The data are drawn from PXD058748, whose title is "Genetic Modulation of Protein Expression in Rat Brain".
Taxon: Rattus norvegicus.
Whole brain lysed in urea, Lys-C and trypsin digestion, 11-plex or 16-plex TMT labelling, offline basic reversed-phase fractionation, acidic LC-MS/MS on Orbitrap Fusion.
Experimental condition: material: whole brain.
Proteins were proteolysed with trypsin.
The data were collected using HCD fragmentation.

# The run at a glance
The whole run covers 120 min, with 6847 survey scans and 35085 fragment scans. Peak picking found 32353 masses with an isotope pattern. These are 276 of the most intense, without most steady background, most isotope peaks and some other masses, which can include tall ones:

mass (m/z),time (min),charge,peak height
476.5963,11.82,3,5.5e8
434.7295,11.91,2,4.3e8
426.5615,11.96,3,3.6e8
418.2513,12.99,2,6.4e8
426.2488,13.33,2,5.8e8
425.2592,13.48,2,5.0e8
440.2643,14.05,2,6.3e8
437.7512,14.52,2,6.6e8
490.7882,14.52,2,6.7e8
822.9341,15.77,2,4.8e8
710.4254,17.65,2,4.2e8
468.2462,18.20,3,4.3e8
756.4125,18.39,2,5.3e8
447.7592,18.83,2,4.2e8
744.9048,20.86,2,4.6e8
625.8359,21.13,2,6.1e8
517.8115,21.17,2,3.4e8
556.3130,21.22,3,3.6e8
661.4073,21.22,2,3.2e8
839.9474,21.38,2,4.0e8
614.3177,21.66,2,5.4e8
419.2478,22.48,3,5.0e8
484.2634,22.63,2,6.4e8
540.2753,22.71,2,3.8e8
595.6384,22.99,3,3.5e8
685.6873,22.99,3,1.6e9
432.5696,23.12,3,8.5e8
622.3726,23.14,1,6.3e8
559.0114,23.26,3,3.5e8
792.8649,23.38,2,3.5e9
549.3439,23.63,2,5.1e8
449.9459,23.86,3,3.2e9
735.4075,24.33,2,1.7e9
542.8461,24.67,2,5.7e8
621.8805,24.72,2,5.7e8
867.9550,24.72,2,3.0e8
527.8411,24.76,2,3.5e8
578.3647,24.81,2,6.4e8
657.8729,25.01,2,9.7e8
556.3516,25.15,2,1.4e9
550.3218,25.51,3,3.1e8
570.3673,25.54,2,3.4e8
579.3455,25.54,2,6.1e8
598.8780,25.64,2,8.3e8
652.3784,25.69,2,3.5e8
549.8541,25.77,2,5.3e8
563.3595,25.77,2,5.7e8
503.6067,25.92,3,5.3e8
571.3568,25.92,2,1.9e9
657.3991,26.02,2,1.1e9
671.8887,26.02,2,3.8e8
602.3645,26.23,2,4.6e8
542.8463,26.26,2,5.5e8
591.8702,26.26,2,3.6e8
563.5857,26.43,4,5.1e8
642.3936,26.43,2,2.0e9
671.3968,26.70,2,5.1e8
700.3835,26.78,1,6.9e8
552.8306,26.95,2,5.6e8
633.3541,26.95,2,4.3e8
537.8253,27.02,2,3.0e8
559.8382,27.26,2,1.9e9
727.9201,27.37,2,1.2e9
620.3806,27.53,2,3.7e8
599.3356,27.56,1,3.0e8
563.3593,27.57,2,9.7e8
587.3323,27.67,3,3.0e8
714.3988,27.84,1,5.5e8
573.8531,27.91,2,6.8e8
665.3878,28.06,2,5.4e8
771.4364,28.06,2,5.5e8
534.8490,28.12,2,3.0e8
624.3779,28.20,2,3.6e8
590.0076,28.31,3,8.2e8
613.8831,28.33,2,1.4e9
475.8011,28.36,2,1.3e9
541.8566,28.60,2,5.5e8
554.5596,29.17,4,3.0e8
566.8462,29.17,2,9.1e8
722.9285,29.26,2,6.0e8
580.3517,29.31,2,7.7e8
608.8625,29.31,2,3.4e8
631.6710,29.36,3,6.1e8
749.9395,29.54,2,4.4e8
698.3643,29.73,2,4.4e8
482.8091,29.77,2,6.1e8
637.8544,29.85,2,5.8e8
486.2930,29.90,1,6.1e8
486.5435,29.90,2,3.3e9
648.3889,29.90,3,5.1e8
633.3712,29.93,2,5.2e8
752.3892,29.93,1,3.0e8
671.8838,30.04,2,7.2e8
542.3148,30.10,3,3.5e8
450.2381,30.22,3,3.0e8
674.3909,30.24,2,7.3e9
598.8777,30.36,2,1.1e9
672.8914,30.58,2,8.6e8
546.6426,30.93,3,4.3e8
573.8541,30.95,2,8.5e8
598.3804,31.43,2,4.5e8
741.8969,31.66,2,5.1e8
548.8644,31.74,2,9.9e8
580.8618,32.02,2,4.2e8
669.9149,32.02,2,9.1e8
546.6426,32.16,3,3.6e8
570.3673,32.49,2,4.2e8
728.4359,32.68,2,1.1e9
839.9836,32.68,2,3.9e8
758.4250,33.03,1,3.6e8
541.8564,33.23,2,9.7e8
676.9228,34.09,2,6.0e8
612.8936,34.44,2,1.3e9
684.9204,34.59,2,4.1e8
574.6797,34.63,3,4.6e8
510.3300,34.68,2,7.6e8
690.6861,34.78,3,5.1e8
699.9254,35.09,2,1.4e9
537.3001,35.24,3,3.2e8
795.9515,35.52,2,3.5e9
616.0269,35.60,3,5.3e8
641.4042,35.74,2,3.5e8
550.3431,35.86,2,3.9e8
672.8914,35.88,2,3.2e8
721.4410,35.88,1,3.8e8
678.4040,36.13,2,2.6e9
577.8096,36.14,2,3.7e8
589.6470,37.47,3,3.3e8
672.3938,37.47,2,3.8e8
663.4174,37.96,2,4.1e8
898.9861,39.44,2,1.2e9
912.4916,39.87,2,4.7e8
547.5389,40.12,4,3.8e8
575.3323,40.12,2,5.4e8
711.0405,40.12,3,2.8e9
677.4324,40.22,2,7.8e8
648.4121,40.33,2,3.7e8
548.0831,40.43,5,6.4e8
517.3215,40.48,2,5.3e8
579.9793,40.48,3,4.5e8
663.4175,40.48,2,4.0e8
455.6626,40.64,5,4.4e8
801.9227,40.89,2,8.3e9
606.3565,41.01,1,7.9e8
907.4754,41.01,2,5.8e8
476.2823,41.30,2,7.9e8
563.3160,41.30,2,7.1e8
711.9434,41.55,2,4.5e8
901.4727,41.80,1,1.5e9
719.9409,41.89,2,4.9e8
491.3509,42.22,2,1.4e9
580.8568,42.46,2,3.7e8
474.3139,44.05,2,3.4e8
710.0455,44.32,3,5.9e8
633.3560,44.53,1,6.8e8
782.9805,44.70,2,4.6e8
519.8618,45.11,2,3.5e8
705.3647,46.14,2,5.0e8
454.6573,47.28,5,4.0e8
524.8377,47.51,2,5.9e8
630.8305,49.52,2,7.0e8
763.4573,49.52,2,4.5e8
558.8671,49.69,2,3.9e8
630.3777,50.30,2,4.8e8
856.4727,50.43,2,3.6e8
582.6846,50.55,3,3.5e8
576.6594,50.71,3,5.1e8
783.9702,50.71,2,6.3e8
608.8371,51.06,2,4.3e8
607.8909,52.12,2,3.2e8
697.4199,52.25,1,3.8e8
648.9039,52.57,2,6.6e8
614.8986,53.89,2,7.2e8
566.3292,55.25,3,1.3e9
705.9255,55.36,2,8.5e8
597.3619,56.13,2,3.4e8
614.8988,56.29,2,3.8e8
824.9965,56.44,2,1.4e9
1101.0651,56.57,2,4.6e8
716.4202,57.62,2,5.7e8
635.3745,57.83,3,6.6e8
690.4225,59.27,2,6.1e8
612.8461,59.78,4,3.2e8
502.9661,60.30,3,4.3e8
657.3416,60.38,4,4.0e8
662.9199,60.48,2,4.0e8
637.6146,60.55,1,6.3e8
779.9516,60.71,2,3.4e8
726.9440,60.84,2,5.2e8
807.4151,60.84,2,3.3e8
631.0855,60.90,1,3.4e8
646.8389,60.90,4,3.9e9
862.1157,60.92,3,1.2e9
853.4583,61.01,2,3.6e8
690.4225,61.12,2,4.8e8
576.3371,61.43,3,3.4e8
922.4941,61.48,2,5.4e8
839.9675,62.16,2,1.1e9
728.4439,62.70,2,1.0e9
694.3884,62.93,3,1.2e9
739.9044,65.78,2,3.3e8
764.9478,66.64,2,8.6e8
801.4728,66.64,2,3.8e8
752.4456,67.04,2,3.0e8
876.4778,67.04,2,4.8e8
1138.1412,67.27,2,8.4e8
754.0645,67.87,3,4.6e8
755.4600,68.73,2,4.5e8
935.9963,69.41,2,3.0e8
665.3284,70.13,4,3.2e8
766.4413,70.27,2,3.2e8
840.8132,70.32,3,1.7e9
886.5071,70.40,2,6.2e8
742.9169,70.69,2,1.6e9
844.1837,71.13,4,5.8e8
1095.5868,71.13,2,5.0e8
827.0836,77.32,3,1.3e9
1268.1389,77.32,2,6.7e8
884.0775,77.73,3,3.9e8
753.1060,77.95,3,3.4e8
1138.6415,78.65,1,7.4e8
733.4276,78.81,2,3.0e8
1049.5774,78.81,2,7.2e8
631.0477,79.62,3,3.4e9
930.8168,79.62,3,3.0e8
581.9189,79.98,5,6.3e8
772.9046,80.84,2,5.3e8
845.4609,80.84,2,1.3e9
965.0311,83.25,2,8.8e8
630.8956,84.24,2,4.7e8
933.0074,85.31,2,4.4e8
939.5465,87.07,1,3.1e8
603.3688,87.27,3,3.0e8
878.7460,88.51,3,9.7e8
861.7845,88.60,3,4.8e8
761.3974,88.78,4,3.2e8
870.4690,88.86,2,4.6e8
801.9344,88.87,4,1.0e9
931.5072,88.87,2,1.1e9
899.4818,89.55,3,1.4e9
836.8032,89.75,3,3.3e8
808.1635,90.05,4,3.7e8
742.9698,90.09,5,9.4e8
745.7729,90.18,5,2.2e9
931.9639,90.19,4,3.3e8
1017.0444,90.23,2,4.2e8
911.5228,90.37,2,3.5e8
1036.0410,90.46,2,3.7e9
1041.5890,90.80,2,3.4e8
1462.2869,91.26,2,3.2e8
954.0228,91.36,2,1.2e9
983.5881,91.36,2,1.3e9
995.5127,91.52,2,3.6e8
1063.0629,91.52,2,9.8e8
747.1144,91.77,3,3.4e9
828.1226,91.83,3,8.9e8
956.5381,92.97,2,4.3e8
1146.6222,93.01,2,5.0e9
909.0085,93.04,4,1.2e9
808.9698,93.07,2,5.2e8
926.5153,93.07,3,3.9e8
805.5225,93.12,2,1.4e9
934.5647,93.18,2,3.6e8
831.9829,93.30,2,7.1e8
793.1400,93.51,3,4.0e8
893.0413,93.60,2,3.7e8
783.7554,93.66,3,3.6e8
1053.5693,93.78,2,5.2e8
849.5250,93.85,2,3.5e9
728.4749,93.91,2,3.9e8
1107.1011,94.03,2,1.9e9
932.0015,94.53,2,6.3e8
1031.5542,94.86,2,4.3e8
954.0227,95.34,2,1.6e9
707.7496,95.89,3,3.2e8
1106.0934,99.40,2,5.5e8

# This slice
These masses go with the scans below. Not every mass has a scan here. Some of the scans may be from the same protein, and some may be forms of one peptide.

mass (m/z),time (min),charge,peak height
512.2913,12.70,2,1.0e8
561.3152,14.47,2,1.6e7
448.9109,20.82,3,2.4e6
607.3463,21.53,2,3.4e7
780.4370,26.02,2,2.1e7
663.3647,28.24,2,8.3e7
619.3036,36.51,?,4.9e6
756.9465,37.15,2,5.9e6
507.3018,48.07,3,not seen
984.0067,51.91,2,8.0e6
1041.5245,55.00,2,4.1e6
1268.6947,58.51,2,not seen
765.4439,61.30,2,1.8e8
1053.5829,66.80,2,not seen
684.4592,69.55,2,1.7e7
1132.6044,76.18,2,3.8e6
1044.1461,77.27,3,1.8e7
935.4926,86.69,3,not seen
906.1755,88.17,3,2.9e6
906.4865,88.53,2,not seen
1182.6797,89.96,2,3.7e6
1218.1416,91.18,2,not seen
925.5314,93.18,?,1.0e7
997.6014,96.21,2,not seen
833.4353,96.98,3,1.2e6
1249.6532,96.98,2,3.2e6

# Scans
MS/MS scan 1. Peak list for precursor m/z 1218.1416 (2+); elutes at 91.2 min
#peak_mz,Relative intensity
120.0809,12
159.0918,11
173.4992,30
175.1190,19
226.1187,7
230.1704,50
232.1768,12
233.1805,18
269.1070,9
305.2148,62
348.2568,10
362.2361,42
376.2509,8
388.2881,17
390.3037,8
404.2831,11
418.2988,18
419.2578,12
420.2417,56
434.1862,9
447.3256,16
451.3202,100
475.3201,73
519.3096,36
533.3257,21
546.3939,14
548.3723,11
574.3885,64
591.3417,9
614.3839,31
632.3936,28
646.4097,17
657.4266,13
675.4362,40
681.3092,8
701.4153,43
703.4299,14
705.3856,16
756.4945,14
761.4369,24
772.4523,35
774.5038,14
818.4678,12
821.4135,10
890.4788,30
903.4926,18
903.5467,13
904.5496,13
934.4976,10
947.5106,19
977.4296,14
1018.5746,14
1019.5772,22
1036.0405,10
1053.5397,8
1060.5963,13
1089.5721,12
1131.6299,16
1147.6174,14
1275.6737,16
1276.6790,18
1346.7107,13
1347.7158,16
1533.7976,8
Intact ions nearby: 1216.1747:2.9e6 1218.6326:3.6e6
ID: (+304.21)-GLVTVEDEQAWMASYK(+304.21)
Reliability: 99%
From: 1-phosphatidylinositol 4,5-bisphosphate phosphodiesterase beta-4 (Plcb4, Q9QW07)
Ions assigned:
m/z 159.09: immonium W
m/z 305.21: tag ion
m/z 362.24: b1
m/z 447.33: a2
m/z 451.32: y1
m/z 475.32: b2
m/z 546.39: a3
m/z 574.39: b3
m/z 614.38: y2
m/z 657.43: b4-H2O
m/z 675.44: b4
m/z 701.42: y3
m/z 756.49: b5-H2O
m/z 772.45: y4
m/z 774.50: b5
m/z 903.49: y5
m/z 903.55: b6
m/z 904.55: b6 13C
m/z 1018.57: b7
m/z 1089.57: y6
m/z 1147.62: b8
m/z 1275.67: b9
m/z 1276.68: b9 13C
m/z 1346.71: b10
m/z 1347.72: b10 13C

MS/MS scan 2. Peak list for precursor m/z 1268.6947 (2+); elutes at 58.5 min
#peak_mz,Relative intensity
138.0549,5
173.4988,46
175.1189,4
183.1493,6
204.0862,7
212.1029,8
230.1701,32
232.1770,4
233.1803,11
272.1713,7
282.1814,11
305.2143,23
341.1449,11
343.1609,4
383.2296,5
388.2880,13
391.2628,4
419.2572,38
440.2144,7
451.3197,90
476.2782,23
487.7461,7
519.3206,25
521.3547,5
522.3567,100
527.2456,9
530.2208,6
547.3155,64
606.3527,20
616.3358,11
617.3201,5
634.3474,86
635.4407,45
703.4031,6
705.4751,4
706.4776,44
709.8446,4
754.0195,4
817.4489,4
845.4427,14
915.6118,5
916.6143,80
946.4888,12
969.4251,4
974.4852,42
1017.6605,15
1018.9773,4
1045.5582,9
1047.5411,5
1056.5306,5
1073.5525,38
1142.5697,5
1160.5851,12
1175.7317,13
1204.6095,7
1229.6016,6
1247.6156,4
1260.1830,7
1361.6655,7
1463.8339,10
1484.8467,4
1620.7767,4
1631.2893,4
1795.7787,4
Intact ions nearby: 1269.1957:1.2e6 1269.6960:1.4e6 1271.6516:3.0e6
ID: (+304.21)-NGASPNEVSSNGTTPLAIAK(+304.21)
Reliability: 99%
From: Ankyrin 1 (Ank1, A0A8I5ZJ94)
Ions assigned:
m/z 212.10: internal PN
m/z 282.18: internal PLA
m/z 305.21: tag ion
m/z 341.14: internal PNE
m/z 343.16: internal NEV
m/z 383.23: internal TPLA
m/z 391.26: a1
m/z 419.26: b1
m/z 440.21: internal PNEV
m/z 451.32: y1
m/z 476.28: b2
m/z 519.32: a3
m/z 522.36: y2
m/z 527.25: internal PNEVS
m/z 547.32: b3
m/z 606.35: a4
m/z 616.34: b4-H2O
m/z 617.32: b4-NH3
m/z 634.35: b4
m/z 635.44: y3
m/z 706.48: y4
m/z 817.45: a6
m/z 845.44: b6
m/z 916.61: y6
m/z 946.49: a7
m/z 974.49: b7
m/z 1017.66: y7
m/z 1045.56: a8
m/z 1056.53: b8-NH3
m/z 1073.55: b8
m/z 1142.57: b9-H2O
m/z 1160.59: b9
m/z 1175.73: y9
m/z 1229.60: b10-H2O
m/z 1247.62: b10
m/z 1260.18: precursor-NH3++
m/z 1361.67: b11
m/z 1463.83: y12
m/z 1620.78: b14

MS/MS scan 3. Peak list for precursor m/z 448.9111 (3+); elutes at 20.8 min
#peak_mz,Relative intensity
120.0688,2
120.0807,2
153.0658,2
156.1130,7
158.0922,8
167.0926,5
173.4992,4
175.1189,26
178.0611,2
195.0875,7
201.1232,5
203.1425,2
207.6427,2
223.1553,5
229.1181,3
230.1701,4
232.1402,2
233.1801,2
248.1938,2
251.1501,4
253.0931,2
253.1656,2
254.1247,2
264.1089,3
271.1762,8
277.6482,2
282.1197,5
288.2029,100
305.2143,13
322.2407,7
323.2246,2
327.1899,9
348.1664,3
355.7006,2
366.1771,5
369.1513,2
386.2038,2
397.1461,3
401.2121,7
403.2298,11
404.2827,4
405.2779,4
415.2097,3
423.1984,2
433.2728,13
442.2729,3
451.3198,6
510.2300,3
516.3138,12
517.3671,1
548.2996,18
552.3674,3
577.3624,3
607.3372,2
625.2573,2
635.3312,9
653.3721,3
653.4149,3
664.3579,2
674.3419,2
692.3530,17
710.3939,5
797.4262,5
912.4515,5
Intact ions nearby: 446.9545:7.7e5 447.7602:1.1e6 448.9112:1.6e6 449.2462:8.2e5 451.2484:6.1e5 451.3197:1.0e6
ID: (+304.21)-QDSGHLDLR
Reliability: 99%
From: mRNA m(6)A methyltransferase (Mettl3, Q4V8G6)
Ions assigned:
m/z 158.09: y1-NH3
m/z 167.09: internal GH-CO
m/z 175.12: y1
m/z 195.09: internal GH
m/z 201.12: internal LD-CO
m/z 223.16: internal HL-CO
m/z 229.12: internal LD
m/z 251.15: internal HL
m/z 264.11: internal SGH-H2O
m/z 271.18: y2-NH3
m/z 282.12: internal SGH
m/z 288.20: y2
m/z 305.21: tag ion
m/z 327.19: y5++
m/z 355.70: y6++
m/z 366.18: internal HLD
m/z 386.20: y3-NH3
m/z 397.15: internal DSGH
m/z 403.23: y3
m/z 405.28: a1
m/z 415.21: b5++
m/z 423.20: internal GHLD
m/z 433.27: b1
m/z 516.31: y4
m/z 548.30: b2
m/z 607.34: a3
m/z 635.33: b3
m/z 653.37: y5
m/z 664.36: a4
m/z 674.34: b4-H2O
m/z 692.35: b4
m/z 710.39: y6
m/z 797.43: y7
m/z 912.45: y8

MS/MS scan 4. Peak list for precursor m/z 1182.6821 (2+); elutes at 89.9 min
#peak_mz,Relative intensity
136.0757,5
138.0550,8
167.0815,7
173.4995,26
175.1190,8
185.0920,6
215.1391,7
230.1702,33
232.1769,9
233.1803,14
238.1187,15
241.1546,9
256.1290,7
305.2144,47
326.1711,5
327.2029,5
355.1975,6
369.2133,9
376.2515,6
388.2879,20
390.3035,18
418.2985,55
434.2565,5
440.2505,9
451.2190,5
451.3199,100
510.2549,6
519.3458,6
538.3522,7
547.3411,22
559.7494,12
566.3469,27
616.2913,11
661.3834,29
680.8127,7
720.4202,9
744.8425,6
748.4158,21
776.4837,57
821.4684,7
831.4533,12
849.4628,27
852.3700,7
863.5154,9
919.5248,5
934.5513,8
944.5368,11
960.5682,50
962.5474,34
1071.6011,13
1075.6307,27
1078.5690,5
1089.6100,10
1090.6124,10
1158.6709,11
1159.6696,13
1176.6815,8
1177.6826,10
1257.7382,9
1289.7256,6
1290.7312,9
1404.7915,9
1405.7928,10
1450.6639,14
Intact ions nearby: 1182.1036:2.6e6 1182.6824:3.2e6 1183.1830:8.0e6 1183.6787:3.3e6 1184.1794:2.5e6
ID: (+304.21)-LENSTLLTVEPSPLDK(+304.21)
Reliability: 99%
From: Tumor necrosis factor receptor superfamily member 21 (Tnfrsf21, D3ZF92)
Ions assigned:
m/z 167.08: internal PS-H2O
m/z 185.09: internal PS
m/z 215.14: internal TL
m/z 305.21: tag ion
m/z 326.17: internal VEP
m/z 390.30: a1
m/z 418.30: b1
m/z 451.32: y1
m/z 510.25: internal PSPLD
m/z 519.35: a2
m/z 547.34: b2
m/z 566.35: y2
m/z 661.38: b3
m/z 720.42: a4
m/z 748.42: b4
m/z 776.48: y4
m/z 821.47: a5
m/z 831.45: b5-H2O
m/z 849.46: b5
m/z 863.52: y5
m/z 934.55: a6
m/z 944.54: b6-H2O
m/z 960.57: y6
m/z 962.55: b6
m/z 1071.60: y7-H2O
m/z 1075.63: b7
m/z 1089.61: y7
m/z 1090.61: y7 13C
m/z 1158.67: b8-H2O
m/z 1159.67: b8-H2O 13C
m/z 1176.68: b8
m/z 1177.68: b8 13C
m/z 1257.74: b9-H2O
m/z 1289.73: y9
m/z 1290.73: y9 13C
m/z 1404.79: b10
m/z 1405.79: b10 13C

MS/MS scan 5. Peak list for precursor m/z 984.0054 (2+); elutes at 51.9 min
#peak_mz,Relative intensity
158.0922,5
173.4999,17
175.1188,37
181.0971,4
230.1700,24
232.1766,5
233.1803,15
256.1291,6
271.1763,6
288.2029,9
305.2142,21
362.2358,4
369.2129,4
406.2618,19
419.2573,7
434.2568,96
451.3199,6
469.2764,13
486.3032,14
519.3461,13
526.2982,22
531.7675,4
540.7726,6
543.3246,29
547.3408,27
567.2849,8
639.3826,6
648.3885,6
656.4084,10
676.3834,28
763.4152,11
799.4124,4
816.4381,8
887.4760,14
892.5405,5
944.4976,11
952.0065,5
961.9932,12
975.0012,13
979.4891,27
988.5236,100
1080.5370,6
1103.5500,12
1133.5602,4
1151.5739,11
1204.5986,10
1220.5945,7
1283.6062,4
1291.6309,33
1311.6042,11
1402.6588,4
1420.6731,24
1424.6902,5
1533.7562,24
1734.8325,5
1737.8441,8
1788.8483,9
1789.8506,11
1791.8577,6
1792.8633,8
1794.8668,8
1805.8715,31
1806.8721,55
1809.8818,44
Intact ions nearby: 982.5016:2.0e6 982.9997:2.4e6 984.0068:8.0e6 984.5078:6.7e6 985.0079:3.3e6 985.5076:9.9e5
ID: (+304.21)-EIESTDTAC(+57.02)IGPTLR
Reliability: 99%
From: Exocyst complex component (Exoc6b, A0ABK0M2U2)
Ions assigned:
m/z 158.09: y1-NH3
m/z 175.12: y1
m/z 256.13: internal GPT
m/z 271.18: y2-NH3
m/z 288.20: y2
m/z 305.21: tag ion
m/z 369.21: internal IGPT
m/z 406.26: a1
m/z 434.26: b1
m/z 469.28: y4-NH3
m/z 486.30: y4
m/z 519.35: a2
m/z 526.30: y5-NH3
m/z 543.32: y5
m/z 547.34: b2
m/z 639.38: y6-NH3
m/z 648.39: a3
m/z 656.41: y6
m/z 676.38: b3
m/z 763.42: b4
m/z 799.41: y7-NH3
m/z 816.44: y7
m/z 887.48: y8
m/z 975.00: precursor-H2O++
m/z 979.49: b6
m/z 988.52: y9
m/z 1080.54: b7
m/z 1103.55: y10
m/z 1133.56: b8-H2O
m/z 1151.57: b8
m/z 1204.60: y11
m/z 1283.61: a9
m/z 1291.63: y12
m/z 1311.60: b9
m/z 1402.66: y13-H2O
m/z 1420.67: y13
m/z 1424.69: b10
m/z 1533.76: y14

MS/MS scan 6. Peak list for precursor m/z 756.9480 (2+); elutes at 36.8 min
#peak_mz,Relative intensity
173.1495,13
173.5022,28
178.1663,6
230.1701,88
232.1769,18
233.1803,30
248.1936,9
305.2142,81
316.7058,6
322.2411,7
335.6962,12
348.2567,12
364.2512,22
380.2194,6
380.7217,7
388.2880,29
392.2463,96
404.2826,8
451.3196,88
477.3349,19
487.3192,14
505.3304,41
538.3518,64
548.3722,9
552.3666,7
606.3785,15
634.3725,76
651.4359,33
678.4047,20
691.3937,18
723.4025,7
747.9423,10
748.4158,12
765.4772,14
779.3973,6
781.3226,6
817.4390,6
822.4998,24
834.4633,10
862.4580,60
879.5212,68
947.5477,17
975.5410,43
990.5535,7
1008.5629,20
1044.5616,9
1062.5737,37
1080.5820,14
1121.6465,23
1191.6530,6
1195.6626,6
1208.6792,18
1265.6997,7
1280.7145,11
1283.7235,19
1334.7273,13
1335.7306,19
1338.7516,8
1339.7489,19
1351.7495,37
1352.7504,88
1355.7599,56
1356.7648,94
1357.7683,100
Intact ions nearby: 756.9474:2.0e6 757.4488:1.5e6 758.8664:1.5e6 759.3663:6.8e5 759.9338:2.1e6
ID: (+304.21)-SLENNTVK(+304.21)
Reliability: 99%
From: Olfactory receptor (Or9m1b, F1M4E1)
Ions assigned:
m/z 305.21: tag ion
m/z 364.25: a1
m/z 392.25: b1
m/z 451.32: y1
m/z 477.33: a2
m/z 487.32: b2-H2O
m/z 505.33: b2
m/z 606.38: a3
m/z 634.37: b3
m/z 651.44: y3
m/z 747.94: precursor-H2O++
m/z 748.42: b4
m/z 765.48: y4
m/z 834.46: a5
m/z 862.46: b5
m/z 879.52: y5
m/z 990.55: y6-H2O
m/z 1008.56: y6
m/z 1044.56: b7-H2O
m/z 1062.57: b7
m/z 1121.65: y7

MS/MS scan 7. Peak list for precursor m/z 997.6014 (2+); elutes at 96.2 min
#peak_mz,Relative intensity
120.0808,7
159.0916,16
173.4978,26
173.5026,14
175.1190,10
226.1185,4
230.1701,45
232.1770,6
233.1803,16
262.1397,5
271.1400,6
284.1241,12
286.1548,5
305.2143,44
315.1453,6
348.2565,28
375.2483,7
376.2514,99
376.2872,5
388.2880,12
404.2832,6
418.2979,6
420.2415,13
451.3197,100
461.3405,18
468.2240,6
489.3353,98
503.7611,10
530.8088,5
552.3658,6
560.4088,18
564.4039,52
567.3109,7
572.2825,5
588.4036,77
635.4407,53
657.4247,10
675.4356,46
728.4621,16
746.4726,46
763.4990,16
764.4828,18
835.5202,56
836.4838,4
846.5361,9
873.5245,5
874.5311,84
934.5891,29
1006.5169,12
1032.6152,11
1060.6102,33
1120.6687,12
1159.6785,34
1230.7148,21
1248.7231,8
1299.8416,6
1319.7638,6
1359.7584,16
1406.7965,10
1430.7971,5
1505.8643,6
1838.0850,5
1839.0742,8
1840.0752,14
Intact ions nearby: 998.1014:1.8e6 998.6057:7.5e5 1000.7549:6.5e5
ID: (+304.21)-ALVSAQWVAEALK(+304.21)
Reliability: 99%
From: 3-mercaptopyruvate sulfurtransferase (Mpst, P97532)
Ions assigned:
m/z 159.09: immonium W
m/z 286.15: internal WV
m/z 305.21: tag ion
m/z 315.15: internal QW
m/z 348.26: a1
m/z 376.25: b1
m/z 451.32: y1
m/z 461.34: a2
m/z 489.34: b2
m/z 560.41: a3
m/z 564.40: y2
m/z 588.40: b3
m/z 635.44: y3
m/z 657.42: b4-H2O
m/z 675.44: b4
m/z 728.46: b5-H2O
m/z 746.47: b5
m/z 764.48: y4
m/z 835.52: y5
m/z 846.54: a6
m/z 874.53: b6
m/z 934.59: y6
m/z 1032.62: a7
m/z 1060.61: b7
m/z 1120.67: y7
m/z 1159.68: b8
m/z 1230.71: b9
m/z 1248.72: y8
m/z 1319.76: y9
m/z 1359.76: b10
m/z 1406.80: y10
m/z 1430.80: b11
m/z 1505.86: y11

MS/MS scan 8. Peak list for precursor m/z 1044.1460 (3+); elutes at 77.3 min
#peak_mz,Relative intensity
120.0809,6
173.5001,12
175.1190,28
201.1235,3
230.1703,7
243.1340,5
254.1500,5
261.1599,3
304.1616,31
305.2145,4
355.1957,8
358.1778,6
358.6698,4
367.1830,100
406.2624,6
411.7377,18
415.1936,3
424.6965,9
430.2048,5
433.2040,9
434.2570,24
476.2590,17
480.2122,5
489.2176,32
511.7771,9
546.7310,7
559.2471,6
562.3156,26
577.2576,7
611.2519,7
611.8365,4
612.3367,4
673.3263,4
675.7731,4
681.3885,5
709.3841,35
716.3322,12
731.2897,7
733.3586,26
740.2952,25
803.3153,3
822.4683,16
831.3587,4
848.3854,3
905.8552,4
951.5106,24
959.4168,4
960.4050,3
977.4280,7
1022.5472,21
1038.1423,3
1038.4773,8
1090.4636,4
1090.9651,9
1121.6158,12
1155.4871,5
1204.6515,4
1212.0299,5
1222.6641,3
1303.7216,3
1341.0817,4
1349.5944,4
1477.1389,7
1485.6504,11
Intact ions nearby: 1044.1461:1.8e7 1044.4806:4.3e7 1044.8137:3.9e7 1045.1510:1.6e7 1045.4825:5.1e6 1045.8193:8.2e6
ID: (+304.21)-EQFLEAVTVSAGDEEEDEDGSREER
Reliability: 99%
From: Sodium/calcium exchanger 2 (Slc8a2, P48768)
Ions assigned:
m/z 120.08: immonium F
m/z 175.12: y1
m/z 201.12: internal VT
m/z 243.13: internal LE
m/z 261.16: internal FL
m/z 304.16: y2
m/z 305.21: tag ion
m/z 358.18: y6-H2O++
m/z 358.67: y6-NH3++
m/z 367.18: y6++
m/z 406.26: a1
m/z 415.19: y3-H2O
m/z 424.70: y7++
m/z 430.20: internal GSRE
m/z 433.20: y3
m/z 434.26: b1
m/z 480.21: y8-H2O++
m/z 489.22: y8++
m/z 546.73: y9++
m/z 562.32: b2
m/z 611.25: y10++
m/z 675.77: y11++
m/z 681.39: a3
m/z 709.38: b3
m/z 716.33: y6-NH3
m/z 731.29: y12-H2O++
m/z 733.36: y6
m/z 740.30: y12++
m/z 822.47: b4
m/z 831.36: y7-NH3
m/z 848.39: y7
m/z 951.51: b5
m/z 959.42: y8-H2O
m/z 960.41: y8-NH3
m/z 977.43: y8
m/z 1022.55: b6
m/z 1038.14: precursor-H2O+++
m/z 1038.48: precursor-NH3+++
m/z 1090.46: y20++
m/z 1090.97: y20++ 13C
m/z 1121.62: b7
m/z 1204.65: b8-H2O
m/z 1222.66: b8
m/z 1303.72: b9-H2O

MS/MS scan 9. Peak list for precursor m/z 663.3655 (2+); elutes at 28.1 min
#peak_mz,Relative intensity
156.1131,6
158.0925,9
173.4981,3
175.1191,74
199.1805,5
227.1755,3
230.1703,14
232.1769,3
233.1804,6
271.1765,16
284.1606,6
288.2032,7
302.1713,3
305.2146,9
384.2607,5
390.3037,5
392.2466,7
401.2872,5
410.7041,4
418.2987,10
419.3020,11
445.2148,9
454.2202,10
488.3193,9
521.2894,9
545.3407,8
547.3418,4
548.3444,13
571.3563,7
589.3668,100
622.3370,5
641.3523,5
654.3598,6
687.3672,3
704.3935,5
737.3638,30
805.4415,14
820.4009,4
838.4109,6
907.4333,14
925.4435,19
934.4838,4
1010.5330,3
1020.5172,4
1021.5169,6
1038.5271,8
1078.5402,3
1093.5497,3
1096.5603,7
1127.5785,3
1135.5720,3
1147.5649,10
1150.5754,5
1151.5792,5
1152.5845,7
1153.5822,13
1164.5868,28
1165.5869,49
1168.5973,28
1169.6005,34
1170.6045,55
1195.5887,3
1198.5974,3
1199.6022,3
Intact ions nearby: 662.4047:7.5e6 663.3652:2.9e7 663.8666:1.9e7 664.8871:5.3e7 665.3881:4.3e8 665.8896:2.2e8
ID: (+304.21)-SETDTSLIR
Reliability: 99%
From: T-complex protein 1 subunit zeta (Cct6a, F7ELS2)
Ions assigned:
m/z 158.09: y1-NH3
m/z 175.12: y1
m/z 199.18: internal LI-CO
m/z 227.18: internal LI
m/z 271.18: y2-NH3
m/z 284.16: internal TSL-H2O
m/z 288.20: y2
m/z 302.17: internal TSL
m/z 305.21: tag ion
m/z 384.26: y3-NH3
m/z 392.25: b1
m/z 401.29: y3
m/z 488.32: y4
m/z 521.29: b2
m/z 571.36: y5-H2O
m/z 589.37: y5
m/z 622.34: b3
m/z 654.36: precursor-H2O++
m/z 687.37: y6-NH3
m/z 704.39: y6
m/z 737.36: b4
m/z 805.44: y7
m/z 820.40: b5-H2O
m/z 838.41: b5
m/z 907.43: b6-H2O
m/z 925.44: b6
m/z 934.48: y8
m/z 1010.53: a7
m/z 1020.52: b7-H2O
m/z 1038.53: b7

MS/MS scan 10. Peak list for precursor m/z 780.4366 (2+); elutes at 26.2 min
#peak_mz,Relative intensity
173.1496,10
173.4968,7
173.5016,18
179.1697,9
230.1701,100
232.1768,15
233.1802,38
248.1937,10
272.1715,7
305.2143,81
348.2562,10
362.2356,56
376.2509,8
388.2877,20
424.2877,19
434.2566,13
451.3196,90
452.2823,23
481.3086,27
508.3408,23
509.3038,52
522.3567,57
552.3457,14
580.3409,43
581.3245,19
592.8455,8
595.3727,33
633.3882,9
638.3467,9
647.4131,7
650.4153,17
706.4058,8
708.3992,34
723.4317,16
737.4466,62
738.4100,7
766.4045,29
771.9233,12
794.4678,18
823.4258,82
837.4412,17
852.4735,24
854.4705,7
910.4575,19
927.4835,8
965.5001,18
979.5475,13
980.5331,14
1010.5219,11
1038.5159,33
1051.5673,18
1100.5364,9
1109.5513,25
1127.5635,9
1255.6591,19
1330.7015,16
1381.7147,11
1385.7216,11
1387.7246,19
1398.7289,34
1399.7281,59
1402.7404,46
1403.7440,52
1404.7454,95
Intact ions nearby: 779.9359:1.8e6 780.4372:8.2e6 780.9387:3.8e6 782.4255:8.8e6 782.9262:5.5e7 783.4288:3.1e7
ID: (+304.21)-GFAQDSQAK(+304.21)
Reliability: 99%
From: C2 calcium-dependent domain containing 4C (C2cd4c, A0ABK0LDH7)
Ions assigned:
m/z 305.21: tag ion
m/z 362.24: b1
m/z 451.32: y1
m/z 481.31: a2
m/z 509.30: b2
m/z 522.36: y2
m/z 552.35: a3
m/z 580.34: b3
m/z 633.39: y3-NH3
m/z 650.42: y3
m/z 708.40: b4
m/z 737.45: y4
m/z 771.92: precursor-NH3++
m/z 823.43: b5
m/z 852.47: y5
m/z 910.46: b6
m/z 980.53: y6
m/z 1010.52: a7
m/z 1038.52: b7
m/z 1051.57: y7
m/z 1109.55: b8

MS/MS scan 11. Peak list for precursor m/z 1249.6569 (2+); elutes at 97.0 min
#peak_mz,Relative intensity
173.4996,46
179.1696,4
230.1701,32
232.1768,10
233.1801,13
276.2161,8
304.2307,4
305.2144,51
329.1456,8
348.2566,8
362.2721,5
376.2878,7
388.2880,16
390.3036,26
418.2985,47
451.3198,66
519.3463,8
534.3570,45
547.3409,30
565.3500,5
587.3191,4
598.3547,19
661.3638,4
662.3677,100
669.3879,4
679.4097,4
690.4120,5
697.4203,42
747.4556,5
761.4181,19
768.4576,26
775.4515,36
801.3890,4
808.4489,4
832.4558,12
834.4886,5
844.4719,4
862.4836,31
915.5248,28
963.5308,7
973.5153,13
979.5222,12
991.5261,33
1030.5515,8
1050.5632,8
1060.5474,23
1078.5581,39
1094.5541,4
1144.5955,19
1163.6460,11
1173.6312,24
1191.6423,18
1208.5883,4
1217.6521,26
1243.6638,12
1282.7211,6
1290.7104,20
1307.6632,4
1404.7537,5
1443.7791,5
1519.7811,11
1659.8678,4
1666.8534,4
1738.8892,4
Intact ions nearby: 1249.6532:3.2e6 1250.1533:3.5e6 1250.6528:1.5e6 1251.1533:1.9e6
ID: (+304.21)-LEDLSESIVNDFAYM(+15.99)K(+304.21)
Reliability: 99%
From: Transmembrane emp24 domain-containing protein 10 (Tmed10, Q63584)
Ions assigned:
m/z 305.21: tag ion
m/z 329.15: internal VND
m/z 390.30: a1
m/z 418.30: b1
m/z 451.32: y1
m/z 519.35: a2
m/z 534.36: y2-CH4SO
m/z 547.34: b2
m/z 598.35: y2
m/z 662.37: b3
m/z 697.42: y3-CH4SO
m/z 747.46: a4
m/z 761.42: y3
m/z 768.46: y4-CH4SO
m/z 775.45: b4
m/z 832.46: y4
m/z 834.49: a5
m/z 844.47: b5-H2O
m/z 862.48: b5
m/z 915.52: y5-CH4SO
m/z 963.53: a6
m/z 973.52: b6-H2O
m/z 979.52: y5
m/z 991.53: b6
m/z 1030.55: y6-CH4SO
m/z 1050.56: a7
m/z 1060.55: b7-H2O
m/z 1078.56: b7
m/z 1094.55: y6
m/z 1144.60: y7-CH4SO
m/z 1163.65: a8
m/z 1173.63: b8-H2O
m/z 1191.64: b8
m/z 1208.59: y7
m/z 1217.65: precursor-CH4SO++
m/z 1243.66: y8-CH4SO
m/z 1290.71: b9
m/z 1307.66: y8
m/z 1404.75: b10
m/z 1443.78: y10-CH4SO
m/z 1519.78: b11
m/z 1666.85: b12

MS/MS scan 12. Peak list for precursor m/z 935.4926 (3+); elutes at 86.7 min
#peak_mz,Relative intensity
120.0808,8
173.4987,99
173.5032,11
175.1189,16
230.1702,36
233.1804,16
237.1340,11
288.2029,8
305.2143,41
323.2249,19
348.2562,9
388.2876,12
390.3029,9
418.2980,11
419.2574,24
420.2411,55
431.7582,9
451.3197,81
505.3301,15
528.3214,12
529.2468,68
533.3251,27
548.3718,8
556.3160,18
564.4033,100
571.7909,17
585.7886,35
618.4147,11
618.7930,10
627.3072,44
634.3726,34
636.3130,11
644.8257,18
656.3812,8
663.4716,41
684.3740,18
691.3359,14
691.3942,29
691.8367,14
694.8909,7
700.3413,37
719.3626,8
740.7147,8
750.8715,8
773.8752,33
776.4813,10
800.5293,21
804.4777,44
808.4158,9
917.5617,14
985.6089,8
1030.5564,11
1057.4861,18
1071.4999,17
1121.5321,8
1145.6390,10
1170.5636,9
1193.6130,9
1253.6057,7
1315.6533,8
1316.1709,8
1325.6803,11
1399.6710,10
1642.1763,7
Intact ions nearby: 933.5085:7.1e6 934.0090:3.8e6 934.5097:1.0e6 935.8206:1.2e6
ID: (+304.21)-NHQEEDLTQFLC(+57.02)ANHVLK(+304.21)
Reliability: 99%
From: Protein canopy homolog 3 (Cnpy3, G3V828)
Ions assigned:
m/z 120.08: immonium F
m/z 237.13: internal HV
m/z 305.21: tag ion
m/z 419.26: b1
m/z 451.32: y1
m/z 528.32: a2
m/z 529.25: b6++
m/z 556.32: b2
m/z 564.40: y2
m/z 585.79: b7++
m/z 627.31: b8-H2O++
m/z 636.31: b8++
m/z 656.38: a3
m/z 663.47: y3
m/z 684.37: b3
m/z 691.34: b9-H2O++
m/z 691.84: b9-H2O++ 13C
m/z 694.89: y9-NH3++
m/z 700.34: b9++
m/z 773.88: b10++
m/z 800.53: y4
m/z 985.61: y6
m/z 1057.49: b6
m/z 1071.50: b15++
m/z 1145.64: y7
m/z 1170.56: b7
m/z 1193.61: y17++
m/z 1253.61: b8-H2O
m/z 1399.67: b9

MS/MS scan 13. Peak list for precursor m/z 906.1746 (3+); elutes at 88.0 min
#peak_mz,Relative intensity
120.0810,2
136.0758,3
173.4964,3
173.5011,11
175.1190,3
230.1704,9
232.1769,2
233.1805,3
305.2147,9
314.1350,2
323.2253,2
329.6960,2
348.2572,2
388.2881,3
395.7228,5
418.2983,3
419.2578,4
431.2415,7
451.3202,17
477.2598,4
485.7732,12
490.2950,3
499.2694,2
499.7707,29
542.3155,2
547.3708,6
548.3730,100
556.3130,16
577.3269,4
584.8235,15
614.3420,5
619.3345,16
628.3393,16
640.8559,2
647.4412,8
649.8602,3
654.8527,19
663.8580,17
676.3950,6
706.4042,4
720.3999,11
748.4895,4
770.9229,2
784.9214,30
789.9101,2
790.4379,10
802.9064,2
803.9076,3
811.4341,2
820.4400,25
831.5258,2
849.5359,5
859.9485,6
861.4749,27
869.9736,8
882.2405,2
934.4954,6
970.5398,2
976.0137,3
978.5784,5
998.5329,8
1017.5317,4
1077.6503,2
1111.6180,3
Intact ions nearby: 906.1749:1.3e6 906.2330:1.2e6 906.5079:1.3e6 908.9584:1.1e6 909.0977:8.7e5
ID: (+304.21)-NASVNAHLGSALEAVETTVPK(+304.21)
Reliability: 99%
From: Tyrosine-protein kinase BAZ1B (Baz1b, A6J0E2)
Ions assigned:
m/z 305.21: tag ion
m/z 419.26: b1
m/z 451.32: y1
m/z 490.30: b2
m/z 499.77: b7++
m/z 548.37: y2
m/z 556.31: b8++
m/z 577.33: b3
m/z 584.82: b9++
m/z 619.33: b10-H2O++
m/z 628.34: b10++
m/z 647.44: y3
m/z 654.85: b11-H2O++
m/z 663.86: b11++
m/z 676.40: b4
m/z 720.40: b12++
m/z 748.49: y4
m/z 784.92: b13++
m/z 790.44: b5
m/z 811.43: b14-H2O++
m/z 820.44: b14++
m/z 831.53: y5-H2O
m/z 849.54: y5
m/z 861.47: b6
m/z 869.97: b15++
m/z 934.50: b16++
m/z 970.54: a7
m/z 976.01: b17-H2O++
m/z 978.58: y6
m/z 998.53: b7
m/z 1077.65: y7
m/z 1111.62: b8

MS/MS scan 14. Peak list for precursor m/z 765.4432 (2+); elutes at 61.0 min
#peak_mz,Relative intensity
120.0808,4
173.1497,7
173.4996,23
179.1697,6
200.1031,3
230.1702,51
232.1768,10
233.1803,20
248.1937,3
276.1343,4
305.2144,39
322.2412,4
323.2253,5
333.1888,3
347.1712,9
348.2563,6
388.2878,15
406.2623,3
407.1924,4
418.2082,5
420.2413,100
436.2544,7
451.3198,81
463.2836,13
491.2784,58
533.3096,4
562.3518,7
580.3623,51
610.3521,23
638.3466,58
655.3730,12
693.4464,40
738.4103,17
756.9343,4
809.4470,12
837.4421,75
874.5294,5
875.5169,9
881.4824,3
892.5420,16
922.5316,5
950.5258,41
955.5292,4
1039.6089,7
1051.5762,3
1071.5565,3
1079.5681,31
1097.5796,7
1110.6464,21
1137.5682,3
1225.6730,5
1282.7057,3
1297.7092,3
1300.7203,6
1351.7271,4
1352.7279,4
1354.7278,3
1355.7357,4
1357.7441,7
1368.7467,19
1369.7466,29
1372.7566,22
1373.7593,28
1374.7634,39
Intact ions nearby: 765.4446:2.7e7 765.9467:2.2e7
ID: (+304.21)-DAFQALEK(+304.21)
Reliability: 99%
From: Twinfilin-1 (Twf1, Q5RJR2)
Ions assigned:
m/z 120.08: immonium F
m/z 200.10: internal QA
m/z 276.13: internal FQ
m/z 305.21: tag ion
m/z 347.17: internal AFQ
m/z 418.21: internal AFQA
m/z 420.24: b1
m/z 451.32: y1
m/z 463.28: a2
m/z 491.28: b2
m/z 562.35: y2-H2O
m/z 580.36: y2
m/z 610.35: a3
m/z 638.35: b3
m/z 693.45: y3
m/z 756.93: precursor-NH3++
m/z 809.45: a5
m/z 837.44: b5
m/z 874.53: y5-H2O
m/z 875.52: y5-NH3
m/z 892.54: y5
m/z 922.53: a6
m/z 950.53: b6
m/z 1039.61: y6
m/z 1051.58: a7
m/z 1079.57: b7
m/z 1110.65: y7

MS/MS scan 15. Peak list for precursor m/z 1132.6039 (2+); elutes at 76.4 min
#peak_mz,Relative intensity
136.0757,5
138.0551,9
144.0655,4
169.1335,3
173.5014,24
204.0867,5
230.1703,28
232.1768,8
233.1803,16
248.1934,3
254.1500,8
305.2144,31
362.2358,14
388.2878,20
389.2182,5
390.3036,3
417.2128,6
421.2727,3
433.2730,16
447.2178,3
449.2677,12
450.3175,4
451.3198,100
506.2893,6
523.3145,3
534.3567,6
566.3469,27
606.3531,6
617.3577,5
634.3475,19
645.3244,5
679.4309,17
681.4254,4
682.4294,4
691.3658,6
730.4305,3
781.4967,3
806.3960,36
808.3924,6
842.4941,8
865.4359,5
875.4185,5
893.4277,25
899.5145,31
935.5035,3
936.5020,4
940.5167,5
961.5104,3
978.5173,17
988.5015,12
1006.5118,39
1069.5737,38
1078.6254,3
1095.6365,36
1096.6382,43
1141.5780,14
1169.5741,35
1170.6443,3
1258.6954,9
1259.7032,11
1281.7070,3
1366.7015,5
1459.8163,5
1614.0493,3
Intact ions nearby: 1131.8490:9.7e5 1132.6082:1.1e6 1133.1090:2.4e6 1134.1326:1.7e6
ID: (+304.21)-GSGQGDSLYPVGYLDK(+304.21)
Reliability: 99%
From: ER membrane protein complex subunit 4 (Emc4, A6HP48)
Ions assigned:
m/z 136.08: immonium Y
m/z 254.15: internal PVG
m/z 305.21: tag ion
m/z 362.24: b1
m/z 417.21: internal YPVG
m/z 421.27: a2
m/z 449.27: b2
m/z 451.32: y1
m/z 506.29: b3
m/z 566.35: y2
m/z 606.35: a4
m/z 634.35: b4
m/z 645.32: internal PVGYLD
m/z 679.43: y3
m/z 691.37: b5
m/z 806.40: b6
m/z 842.49: y4
m/z 865.44: a7
m/z 875.42: b7-H2O
m/z 893.43: b7
m/z 899.51: y5
m/z 978.52: a8
m/z 988.50: b8-H2O
m/z 1006.51: b8
m/z 1095.64: y7
m/z 1096.64: y7 13C
m/z 1141.58: a9
m/z 1169.57: b9
m/z 1258.70: y8
m/z 1259.70: y8 13C

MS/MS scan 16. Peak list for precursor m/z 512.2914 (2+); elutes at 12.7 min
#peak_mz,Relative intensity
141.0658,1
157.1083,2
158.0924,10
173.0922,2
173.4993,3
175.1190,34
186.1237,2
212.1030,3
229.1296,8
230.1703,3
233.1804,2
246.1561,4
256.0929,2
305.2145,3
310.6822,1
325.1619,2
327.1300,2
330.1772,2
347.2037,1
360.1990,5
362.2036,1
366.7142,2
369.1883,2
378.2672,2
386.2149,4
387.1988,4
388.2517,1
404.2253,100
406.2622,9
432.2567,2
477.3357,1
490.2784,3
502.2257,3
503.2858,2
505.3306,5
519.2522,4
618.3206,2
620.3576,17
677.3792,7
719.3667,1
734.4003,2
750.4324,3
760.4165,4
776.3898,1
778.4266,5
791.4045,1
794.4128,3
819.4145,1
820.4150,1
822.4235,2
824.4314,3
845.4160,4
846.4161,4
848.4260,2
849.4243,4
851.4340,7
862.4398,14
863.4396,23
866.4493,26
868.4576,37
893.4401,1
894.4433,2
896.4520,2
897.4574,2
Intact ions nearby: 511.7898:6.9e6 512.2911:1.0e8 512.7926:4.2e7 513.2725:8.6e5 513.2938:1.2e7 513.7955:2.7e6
ID: (+304.21)-TVDGTAR
Reliability: 99%
From: Sodium/calcium exchanger 2 (Slc8a2, P48768)
Ions assigned:
m/z 157.11: y1-H2O
m/z 158.09: y1-NH3
m/z 173.09: internal TA
m/z 175.12: y1
m/z 229.13: y2-NH3
m/z 246.16: y2
m/z 305.21: tag ion
m/z 330.18: y3-NH3
m/z 347.20: y3
m/z 378.27: a1
m/z 386.21: y4-H2O
m/z 387.20: y4-NH3
m/z 404.23: y4
m/z 406.26: b1
m/z 477.34: a2
m/z 502.23: y5-NH3
m/z 503.29: precursor-H2O++
m/z 505.33: b2
m/z 519.25: y5
m/z 618.32: y6
m/z 620.36: b3
m/z 677.38: b4
m/z 750.43: a5
m/z 760.42: b5-H2O
m/z 778.43: b5

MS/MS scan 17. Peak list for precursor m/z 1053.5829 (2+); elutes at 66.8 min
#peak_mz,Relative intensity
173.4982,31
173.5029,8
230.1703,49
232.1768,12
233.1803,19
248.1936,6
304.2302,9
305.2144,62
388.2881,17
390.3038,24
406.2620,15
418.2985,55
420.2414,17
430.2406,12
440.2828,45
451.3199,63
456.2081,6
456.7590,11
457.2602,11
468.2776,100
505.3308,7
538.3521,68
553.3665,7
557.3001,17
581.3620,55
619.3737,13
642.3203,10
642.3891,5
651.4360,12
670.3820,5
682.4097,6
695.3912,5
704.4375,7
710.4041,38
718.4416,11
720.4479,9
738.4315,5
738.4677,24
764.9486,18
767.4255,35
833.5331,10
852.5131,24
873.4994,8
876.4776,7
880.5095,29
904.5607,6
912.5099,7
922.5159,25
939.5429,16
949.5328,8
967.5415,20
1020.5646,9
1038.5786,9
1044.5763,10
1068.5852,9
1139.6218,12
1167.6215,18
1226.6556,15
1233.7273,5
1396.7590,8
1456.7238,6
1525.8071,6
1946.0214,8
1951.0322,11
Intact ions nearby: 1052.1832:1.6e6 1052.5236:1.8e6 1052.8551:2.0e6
ID: (+304.21)-YIEGLSAESNSISK(+304.21)
Reliability: 99%
From: Protein polybromo-1 (rCG_42310, A6KG07)
Ions assigned:
m/z 305.21: tag ion
m/z 440.28: a1
m/z 451.32: y1
m/z 468.28: b1
m/z 538.35: y2
m/z 553.37: a2
m/z 581.36: b2
m/z 651.44: y3
m/z 682.41: a3
m/z 710.40: b3
m/z 738.47: y4
m/z 767.43: b4
m/z 852.51: y5
m/z 880.51: b5
m/z 922.52: y6-NH3
m/z 939.54: y6
m/z 949.53: b6-H2O
m/z 967.54: b6
m/z 1020.56: b7-H2O
m/z 1038.58: b7
m/z 1044.58: precursor-H2O++
m/z 1068.59: y7
m/z 1139.62: y8
m/z 1167.62: b8
m/z 1226.66: y9
m/z 1396.76: y11
m/z 1525.81: y12

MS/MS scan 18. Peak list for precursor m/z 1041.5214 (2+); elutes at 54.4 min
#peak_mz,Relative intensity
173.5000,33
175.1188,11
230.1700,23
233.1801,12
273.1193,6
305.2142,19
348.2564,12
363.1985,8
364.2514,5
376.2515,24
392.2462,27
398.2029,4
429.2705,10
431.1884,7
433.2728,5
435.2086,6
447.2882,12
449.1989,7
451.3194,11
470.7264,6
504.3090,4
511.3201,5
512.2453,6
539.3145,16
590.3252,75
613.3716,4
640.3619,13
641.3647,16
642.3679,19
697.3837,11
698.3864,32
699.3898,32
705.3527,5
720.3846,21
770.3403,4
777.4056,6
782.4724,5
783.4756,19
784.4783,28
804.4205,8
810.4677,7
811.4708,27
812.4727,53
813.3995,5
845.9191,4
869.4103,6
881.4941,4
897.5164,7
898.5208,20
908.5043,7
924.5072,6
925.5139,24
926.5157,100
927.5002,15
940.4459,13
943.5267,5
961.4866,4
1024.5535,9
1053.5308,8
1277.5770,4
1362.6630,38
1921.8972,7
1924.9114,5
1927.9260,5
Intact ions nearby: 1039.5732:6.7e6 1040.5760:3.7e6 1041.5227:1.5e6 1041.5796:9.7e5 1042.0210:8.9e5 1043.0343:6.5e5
ID: (+304.21)-AAGTDGPFQEVDGVASTR
Reliability: 99%
From: Receptor-type tyrosine-protein phosphatase F (Q4JFC6)
Ions assigned:
m/z 175.12: y1
m/z 305.21: tag ion
m/z 348.26: a1
m/z 363.20: y3
m/z 376.25: b1
m/z 447.29: b2
m/z 504.31: b3
m/z 590.33: y6
m/z 705.35: y7
m/z 720.38: b5
m/z 777.41: b6
m/z 804.42: y8
m/z 1362.66: y13

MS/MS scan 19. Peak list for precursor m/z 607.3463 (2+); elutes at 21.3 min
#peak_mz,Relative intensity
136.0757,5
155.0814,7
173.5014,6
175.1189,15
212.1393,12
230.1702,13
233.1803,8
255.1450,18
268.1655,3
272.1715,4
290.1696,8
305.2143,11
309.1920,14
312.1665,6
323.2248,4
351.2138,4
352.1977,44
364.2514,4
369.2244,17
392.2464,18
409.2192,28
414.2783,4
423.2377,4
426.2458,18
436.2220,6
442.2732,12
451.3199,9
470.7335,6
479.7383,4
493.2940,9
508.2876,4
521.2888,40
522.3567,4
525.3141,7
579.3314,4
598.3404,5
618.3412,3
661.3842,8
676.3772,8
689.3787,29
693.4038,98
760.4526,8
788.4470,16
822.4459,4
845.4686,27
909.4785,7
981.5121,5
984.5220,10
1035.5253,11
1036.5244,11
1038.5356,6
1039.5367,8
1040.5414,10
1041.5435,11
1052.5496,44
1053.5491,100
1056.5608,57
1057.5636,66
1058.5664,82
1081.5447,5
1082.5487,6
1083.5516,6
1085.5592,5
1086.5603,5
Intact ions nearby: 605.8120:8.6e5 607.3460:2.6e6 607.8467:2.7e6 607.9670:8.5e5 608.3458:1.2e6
ID: (+304.21)-SEPAVGPPR
Reliability: 99%
From: Sorbin and SH3 domain-containing protein 2 (Sorbs2, O35413)
Ions assigned:
m/z 155.08: internal GP
m/z 175.12: y1
m/z 255.15: y2-NH3
m/z 268.17: internal PAV
m/z 272.17: y2
m/z 290.17: y6-NH3++
m/z 305.21: tag ion
m/z 351.21: y3-H2O
m/z 352.20: y3-NH3
m/z 364.25: a1
m/z 369.22: y3
m/z 392.25: b1
m/z 409.22: y4-NH3
m/z 426.25: y4
m/z 493.29: a2
m/z 508.29: y5-NH3
m/z 521.29: b2
m/z 525.31: y5
m/z 598.34: precursor-H2O++
m/z 618.34: b3
m/z 661.38: a4
m/z 676.38: y7-NH3
m/z 689.38: b4
m/z 693.40: y7
m/z 760.45: a5
m/z 788.45: b5
m/z 822.45: y8
m/z 845.47: b6

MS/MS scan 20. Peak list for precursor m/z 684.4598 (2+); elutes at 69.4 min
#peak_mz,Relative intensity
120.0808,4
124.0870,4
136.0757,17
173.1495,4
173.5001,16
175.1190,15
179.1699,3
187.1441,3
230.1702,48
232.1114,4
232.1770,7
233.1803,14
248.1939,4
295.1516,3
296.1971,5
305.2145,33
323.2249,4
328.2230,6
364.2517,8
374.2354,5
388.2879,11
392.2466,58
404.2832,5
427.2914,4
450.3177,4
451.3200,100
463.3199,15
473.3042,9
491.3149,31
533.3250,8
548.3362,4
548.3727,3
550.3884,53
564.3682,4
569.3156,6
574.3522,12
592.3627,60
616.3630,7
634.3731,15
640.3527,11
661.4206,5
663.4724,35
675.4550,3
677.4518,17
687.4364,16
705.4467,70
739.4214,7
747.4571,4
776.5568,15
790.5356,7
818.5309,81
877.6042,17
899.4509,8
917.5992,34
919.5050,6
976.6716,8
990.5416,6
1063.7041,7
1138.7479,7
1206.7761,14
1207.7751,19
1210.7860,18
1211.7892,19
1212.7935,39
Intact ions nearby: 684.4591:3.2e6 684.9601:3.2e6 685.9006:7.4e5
ID: (+304.21)-SVTLLVK(+304.21)
Reliability: 90%
From: T-complex protein 1 subunit zeta (Cct6a, F7ELS2)
Ions assigned:
m/z 305.21: tag ion
m/z 328.22: internal TLL
m/z 364.25: a1
m/z 392.25: b1
m/z 427.29: internal VTLL
m/z 451.32: y1
m/z 463.32: a2
m/z 473.30: b2-H2O
m/z 491.31: b2
m/z 550.39: y2
m/z 564.37: a3
m/z 574.35: b3-H2O
m/z 592.36: b3
m/z 663.47: y3
m/z 675.46: precursor-H2O++
m/z 677.45: a4
m/z 687.44: b4-H2O
m/z 705.45: b4
m/z 776.56: y4
m/z 790.54: a5
m/z 818.53: b5
m/z 877.60: y5
m/z 917.60: b6
m/z 976.67: y6

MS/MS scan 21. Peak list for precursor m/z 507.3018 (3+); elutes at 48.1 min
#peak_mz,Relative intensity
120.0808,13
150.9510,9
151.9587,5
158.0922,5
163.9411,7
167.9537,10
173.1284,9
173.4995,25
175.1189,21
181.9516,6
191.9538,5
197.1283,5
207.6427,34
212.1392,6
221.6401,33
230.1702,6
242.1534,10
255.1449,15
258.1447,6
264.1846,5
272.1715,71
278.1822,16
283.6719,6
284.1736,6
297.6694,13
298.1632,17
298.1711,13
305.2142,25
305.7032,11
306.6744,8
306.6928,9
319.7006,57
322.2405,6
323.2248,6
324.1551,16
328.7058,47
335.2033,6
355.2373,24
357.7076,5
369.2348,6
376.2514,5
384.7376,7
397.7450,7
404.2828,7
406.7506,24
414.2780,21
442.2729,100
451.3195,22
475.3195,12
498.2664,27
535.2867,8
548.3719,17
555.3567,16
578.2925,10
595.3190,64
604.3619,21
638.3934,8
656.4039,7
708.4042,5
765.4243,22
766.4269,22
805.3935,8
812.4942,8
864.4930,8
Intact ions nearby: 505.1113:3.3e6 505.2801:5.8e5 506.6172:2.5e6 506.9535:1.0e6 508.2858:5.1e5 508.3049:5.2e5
ID: (+304.21)-HLTVGLPPEPR
Reliability: 99%
From: Phosphorylase b kinase regulatory subunit (Phka1, A0A096MJF7)
Ions assigned:
m/z 158.09: y1-NH3
m/z 175.12: y1
m/z 221.64: b1++
m/z 255.14: y2-NH3
m/z 258.14: internal TVG
m/z 272.17: y2
m/z 278.18: b2++
m/z 298.16: y5++
m/z 305.21: tag ion
m/z 319.70: b3-H2O++
m/z 324.16: internal PPE
m/z 328.71: b3++
m/z 369.23: b4-H2O++
m/z 397.75: b5-H2O++
m/z 406.75: b5++
m/z 414.28: a1
m/z 442.27: b1
m/z 498.27: y4
m/z 555.36: b2
m/z 578.29: y5-NH3
m/z 595.32: y5
m/z 638.39: b3-H2O
m/z 656.40: b3
m/z 708.40: y6
m/z 765.42: y7
m/z 812.49: b5
m/z 864.49: y8

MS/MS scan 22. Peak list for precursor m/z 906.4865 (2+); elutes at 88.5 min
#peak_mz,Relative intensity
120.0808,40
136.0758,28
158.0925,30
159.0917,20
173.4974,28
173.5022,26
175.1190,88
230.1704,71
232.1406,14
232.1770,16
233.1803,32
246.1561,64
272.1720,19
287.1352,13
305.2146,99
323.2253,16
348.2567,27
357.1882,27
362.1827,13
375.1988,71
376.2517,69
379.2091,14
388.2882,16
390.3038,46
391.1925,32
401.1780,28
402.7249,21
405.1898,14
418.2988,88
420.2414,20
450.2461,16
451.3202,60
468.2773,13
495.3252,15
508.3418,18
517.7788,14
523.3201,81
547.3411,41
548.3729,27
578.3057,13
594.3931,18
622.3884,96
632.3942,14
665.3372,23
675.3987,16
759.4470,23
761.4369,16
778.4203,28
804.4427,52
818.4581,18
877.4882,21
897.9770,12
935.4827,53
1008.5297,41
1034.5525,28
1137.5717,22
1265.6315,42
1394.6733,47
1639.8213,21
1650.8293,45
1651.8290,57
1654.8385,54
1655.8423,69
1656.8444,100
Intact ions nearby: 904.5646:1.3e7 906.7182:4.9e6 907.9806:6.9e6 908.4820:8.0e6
ID: (+304.21)-LEQEMVLSQAFGR
Reliability: 99%
From: Diacylglycerol lipase-alpha (Dagla, Q5YLM1)
Ions assigned:
m/z 120.08: immonium F
m/z 158.09: y1-NH3
m/z 175.12: y1
m/z 232.14: y2
m/z 287.14: internal SQA
m/z 305.21: tag ion
m/z 362.18: y3-NH3
m/z 379.21: y3
m/z 390.30: a1
m/z 418.30: b1
m/z 450.25: y4
m/z 547.34: b2
m/z 578.31: y5
m/z 665.34: y6
m/z 675.40: b3
m/z 778.42: y7
m/z 804.44: b4
m/z 877.49: y8
m/z 897.98: precursor-NH3++
m/z 935.48: b5
m/z 1008.53: y9
m/z 1034.55: b6
m/z 1137.57: y10
m/z 1265.63: y11
m/z 1394.67: y12

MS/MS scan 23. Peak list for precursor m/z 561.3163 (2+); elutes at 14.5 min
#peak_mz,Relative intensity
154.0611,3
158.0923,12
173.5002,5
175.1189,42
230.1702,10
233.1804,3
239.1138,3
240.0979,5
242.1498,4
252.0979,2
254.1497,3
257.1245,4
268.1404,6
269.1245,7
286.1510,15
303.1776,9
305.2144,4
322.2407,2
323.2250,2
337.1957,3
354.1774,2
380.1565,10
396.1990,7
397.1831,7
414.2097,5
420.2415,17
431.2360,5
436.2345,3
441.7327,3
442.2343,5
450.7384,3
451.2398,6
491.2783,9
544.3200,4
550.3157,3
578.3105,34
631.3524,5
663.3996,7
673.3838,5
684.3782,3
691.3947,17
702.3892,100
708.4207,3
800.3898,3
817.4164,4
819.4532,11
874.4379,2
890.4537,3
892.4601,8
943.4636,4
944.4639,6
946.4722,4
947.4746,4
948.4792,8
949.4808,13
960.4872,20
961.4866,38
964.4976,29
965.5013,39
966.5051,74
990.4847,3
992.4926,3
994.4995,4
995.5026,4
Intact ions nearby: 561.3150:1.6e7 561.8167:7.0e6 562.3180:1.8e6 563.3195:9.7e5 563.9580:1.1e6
ID: (+304.21)-DASLQQR
Reliability: 99%
From: E3 ubiquitin-protein ligase RNF114 (Rnf114, Q6J2U6)
Ions assigned:
m/z 158.09: y1-NH3
m/z 175.12: y1
m/z 242.15: internal LQ
m/z 257.12: internal QQ
m/z 286.15: y2-NH3
m/z 303.18: y2
m/z 305.21: tag ion
m/z 414.21: y3-NH3
m/z 420.24: b1
m/z 431.24: y3
m/z 491.28: b2
m/z 544.32: y4
m/z 550.32: a3
m/z 578.31: b3
m/z 631.35: y5
m/z 663.40: a4
m/z 673.38: b4-H2O
m/z 684.38: y6-H2O
m/z 691.39: b4
m/z 702.39: y6
m/z 819.45: b5

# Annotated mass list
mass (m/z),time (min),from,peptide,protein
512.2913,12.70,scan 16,(+304.21)-TVDGTAR,Slc8a2
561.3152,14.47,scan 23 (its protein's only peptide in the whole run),(+304.21)-DASLQQR,Rnf114 (rests on one peptide)
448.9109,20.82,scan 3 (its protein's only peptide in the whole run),(+304.21)-QDSGHLDLR,Mettl3 (rests on one peptide)
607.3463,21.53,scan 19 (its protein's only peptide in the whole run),(+304.21)-SEPAVGPPR,Sorbs2 (rests on one peptide)
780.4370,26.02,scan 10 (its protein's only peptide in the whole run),(+304.21)-GFAQDSQAK(+304.21),C2cd4c (rests on one peptide)
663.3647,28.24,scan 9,(+304.21)-SETDTSLIR,Cct6a
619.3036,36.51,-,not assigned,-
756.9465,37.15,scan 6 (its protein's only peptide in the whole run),(+304.21)-SLENNTVK(+304.21),Or9m1b (rests on one peptide)
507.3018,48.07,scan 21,(+304.21)-HLTVGLPPEPR,Phka1
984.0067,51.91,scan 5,(+304.21)-EIESTDTAC(+57.02)IGPTLR,Exoc6b
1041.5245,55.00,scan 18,(+304.21)-AAGTDGPFQEVDGVASTR,Receptor-type tyrosine-protein phosphatase F (Q4JFC6)
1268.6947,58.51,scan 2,(+304.21)-NGASPNEVSSNGTTPLAIAK(+304.21),Ank1
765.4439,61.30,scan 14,(+304.21)-DAFQALEK(+304.21),Twf1
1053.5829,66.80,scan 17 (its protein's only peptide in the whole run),(+304.21)-YIEGLSAESNSISK(+304.21),Protein polybromo-1 (A6KG07) (rests on one peptide)
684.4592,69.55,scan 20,(+304.21)-SVTLLVK(+304.21),Cct6a
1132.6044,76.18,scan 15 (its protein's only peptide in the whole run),(+304.21)-GSGQGDSLYPVGYLDK(+304.21),Emc4 (rests on one peptide)
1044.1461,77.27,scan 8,(+304.21)-EQFLEAVTVSAGDEEEDEDGSREER,Slc8a2
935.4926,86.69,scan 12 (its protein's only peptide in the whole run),(+304.21)-NHQEEDLTQFLC(+57.02)ANHVLK(+304.21),Cnpy3 (rests on one peptide)
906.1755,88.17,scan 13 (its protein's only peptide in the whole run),(+304.21)-NASVNAHLGSALEAVETTVPK(+304.21),Baz1b (rests on one peptide)
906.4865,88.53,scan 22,(+304.21)-LEQEMVLSQAFGR,Dagla
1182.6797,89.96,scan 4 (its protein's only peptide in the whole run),(+304.21)-LENSTLLTVEPSPLDK(+304.21),Tnfrsf21 (rests on one peptide)
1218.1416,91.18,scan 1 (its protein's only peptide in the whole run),(+304.21)-GLVTVEDEQAWMASYK(+304.21),Plcb4 (rests on one peptide)
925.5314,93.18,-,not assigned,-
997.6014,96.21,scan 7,(+304.21)-ALVSAQWVAEALK(+304.21),Mpst
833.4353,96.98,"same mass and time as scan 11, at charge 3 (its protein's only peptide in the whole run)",(+304.21)-LEDLSESIVNDFAYM(+15.99)K(+304.21),Tmed10 (rests on one peptide)
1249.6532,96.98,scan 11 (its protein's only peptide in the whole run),(+304.21)-LEDLSESIVNDFAYM(+15.99)K(+304.21),Tmed10 (rests on one peptide)

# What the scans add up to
- Scans 8 and 16: 2 peptides of Sodium/calcium exchanger 2 (Slc8a2, P48768). These scans cover residues 561-567 and 693-717 of its 921 residues.
- Scans 9 and 20: 2 peptides of T-complex protein 1 subunit zeta (Cct6a, F7ELS2). These scans cover residues 200-208 and 403-409 of its 563 residues.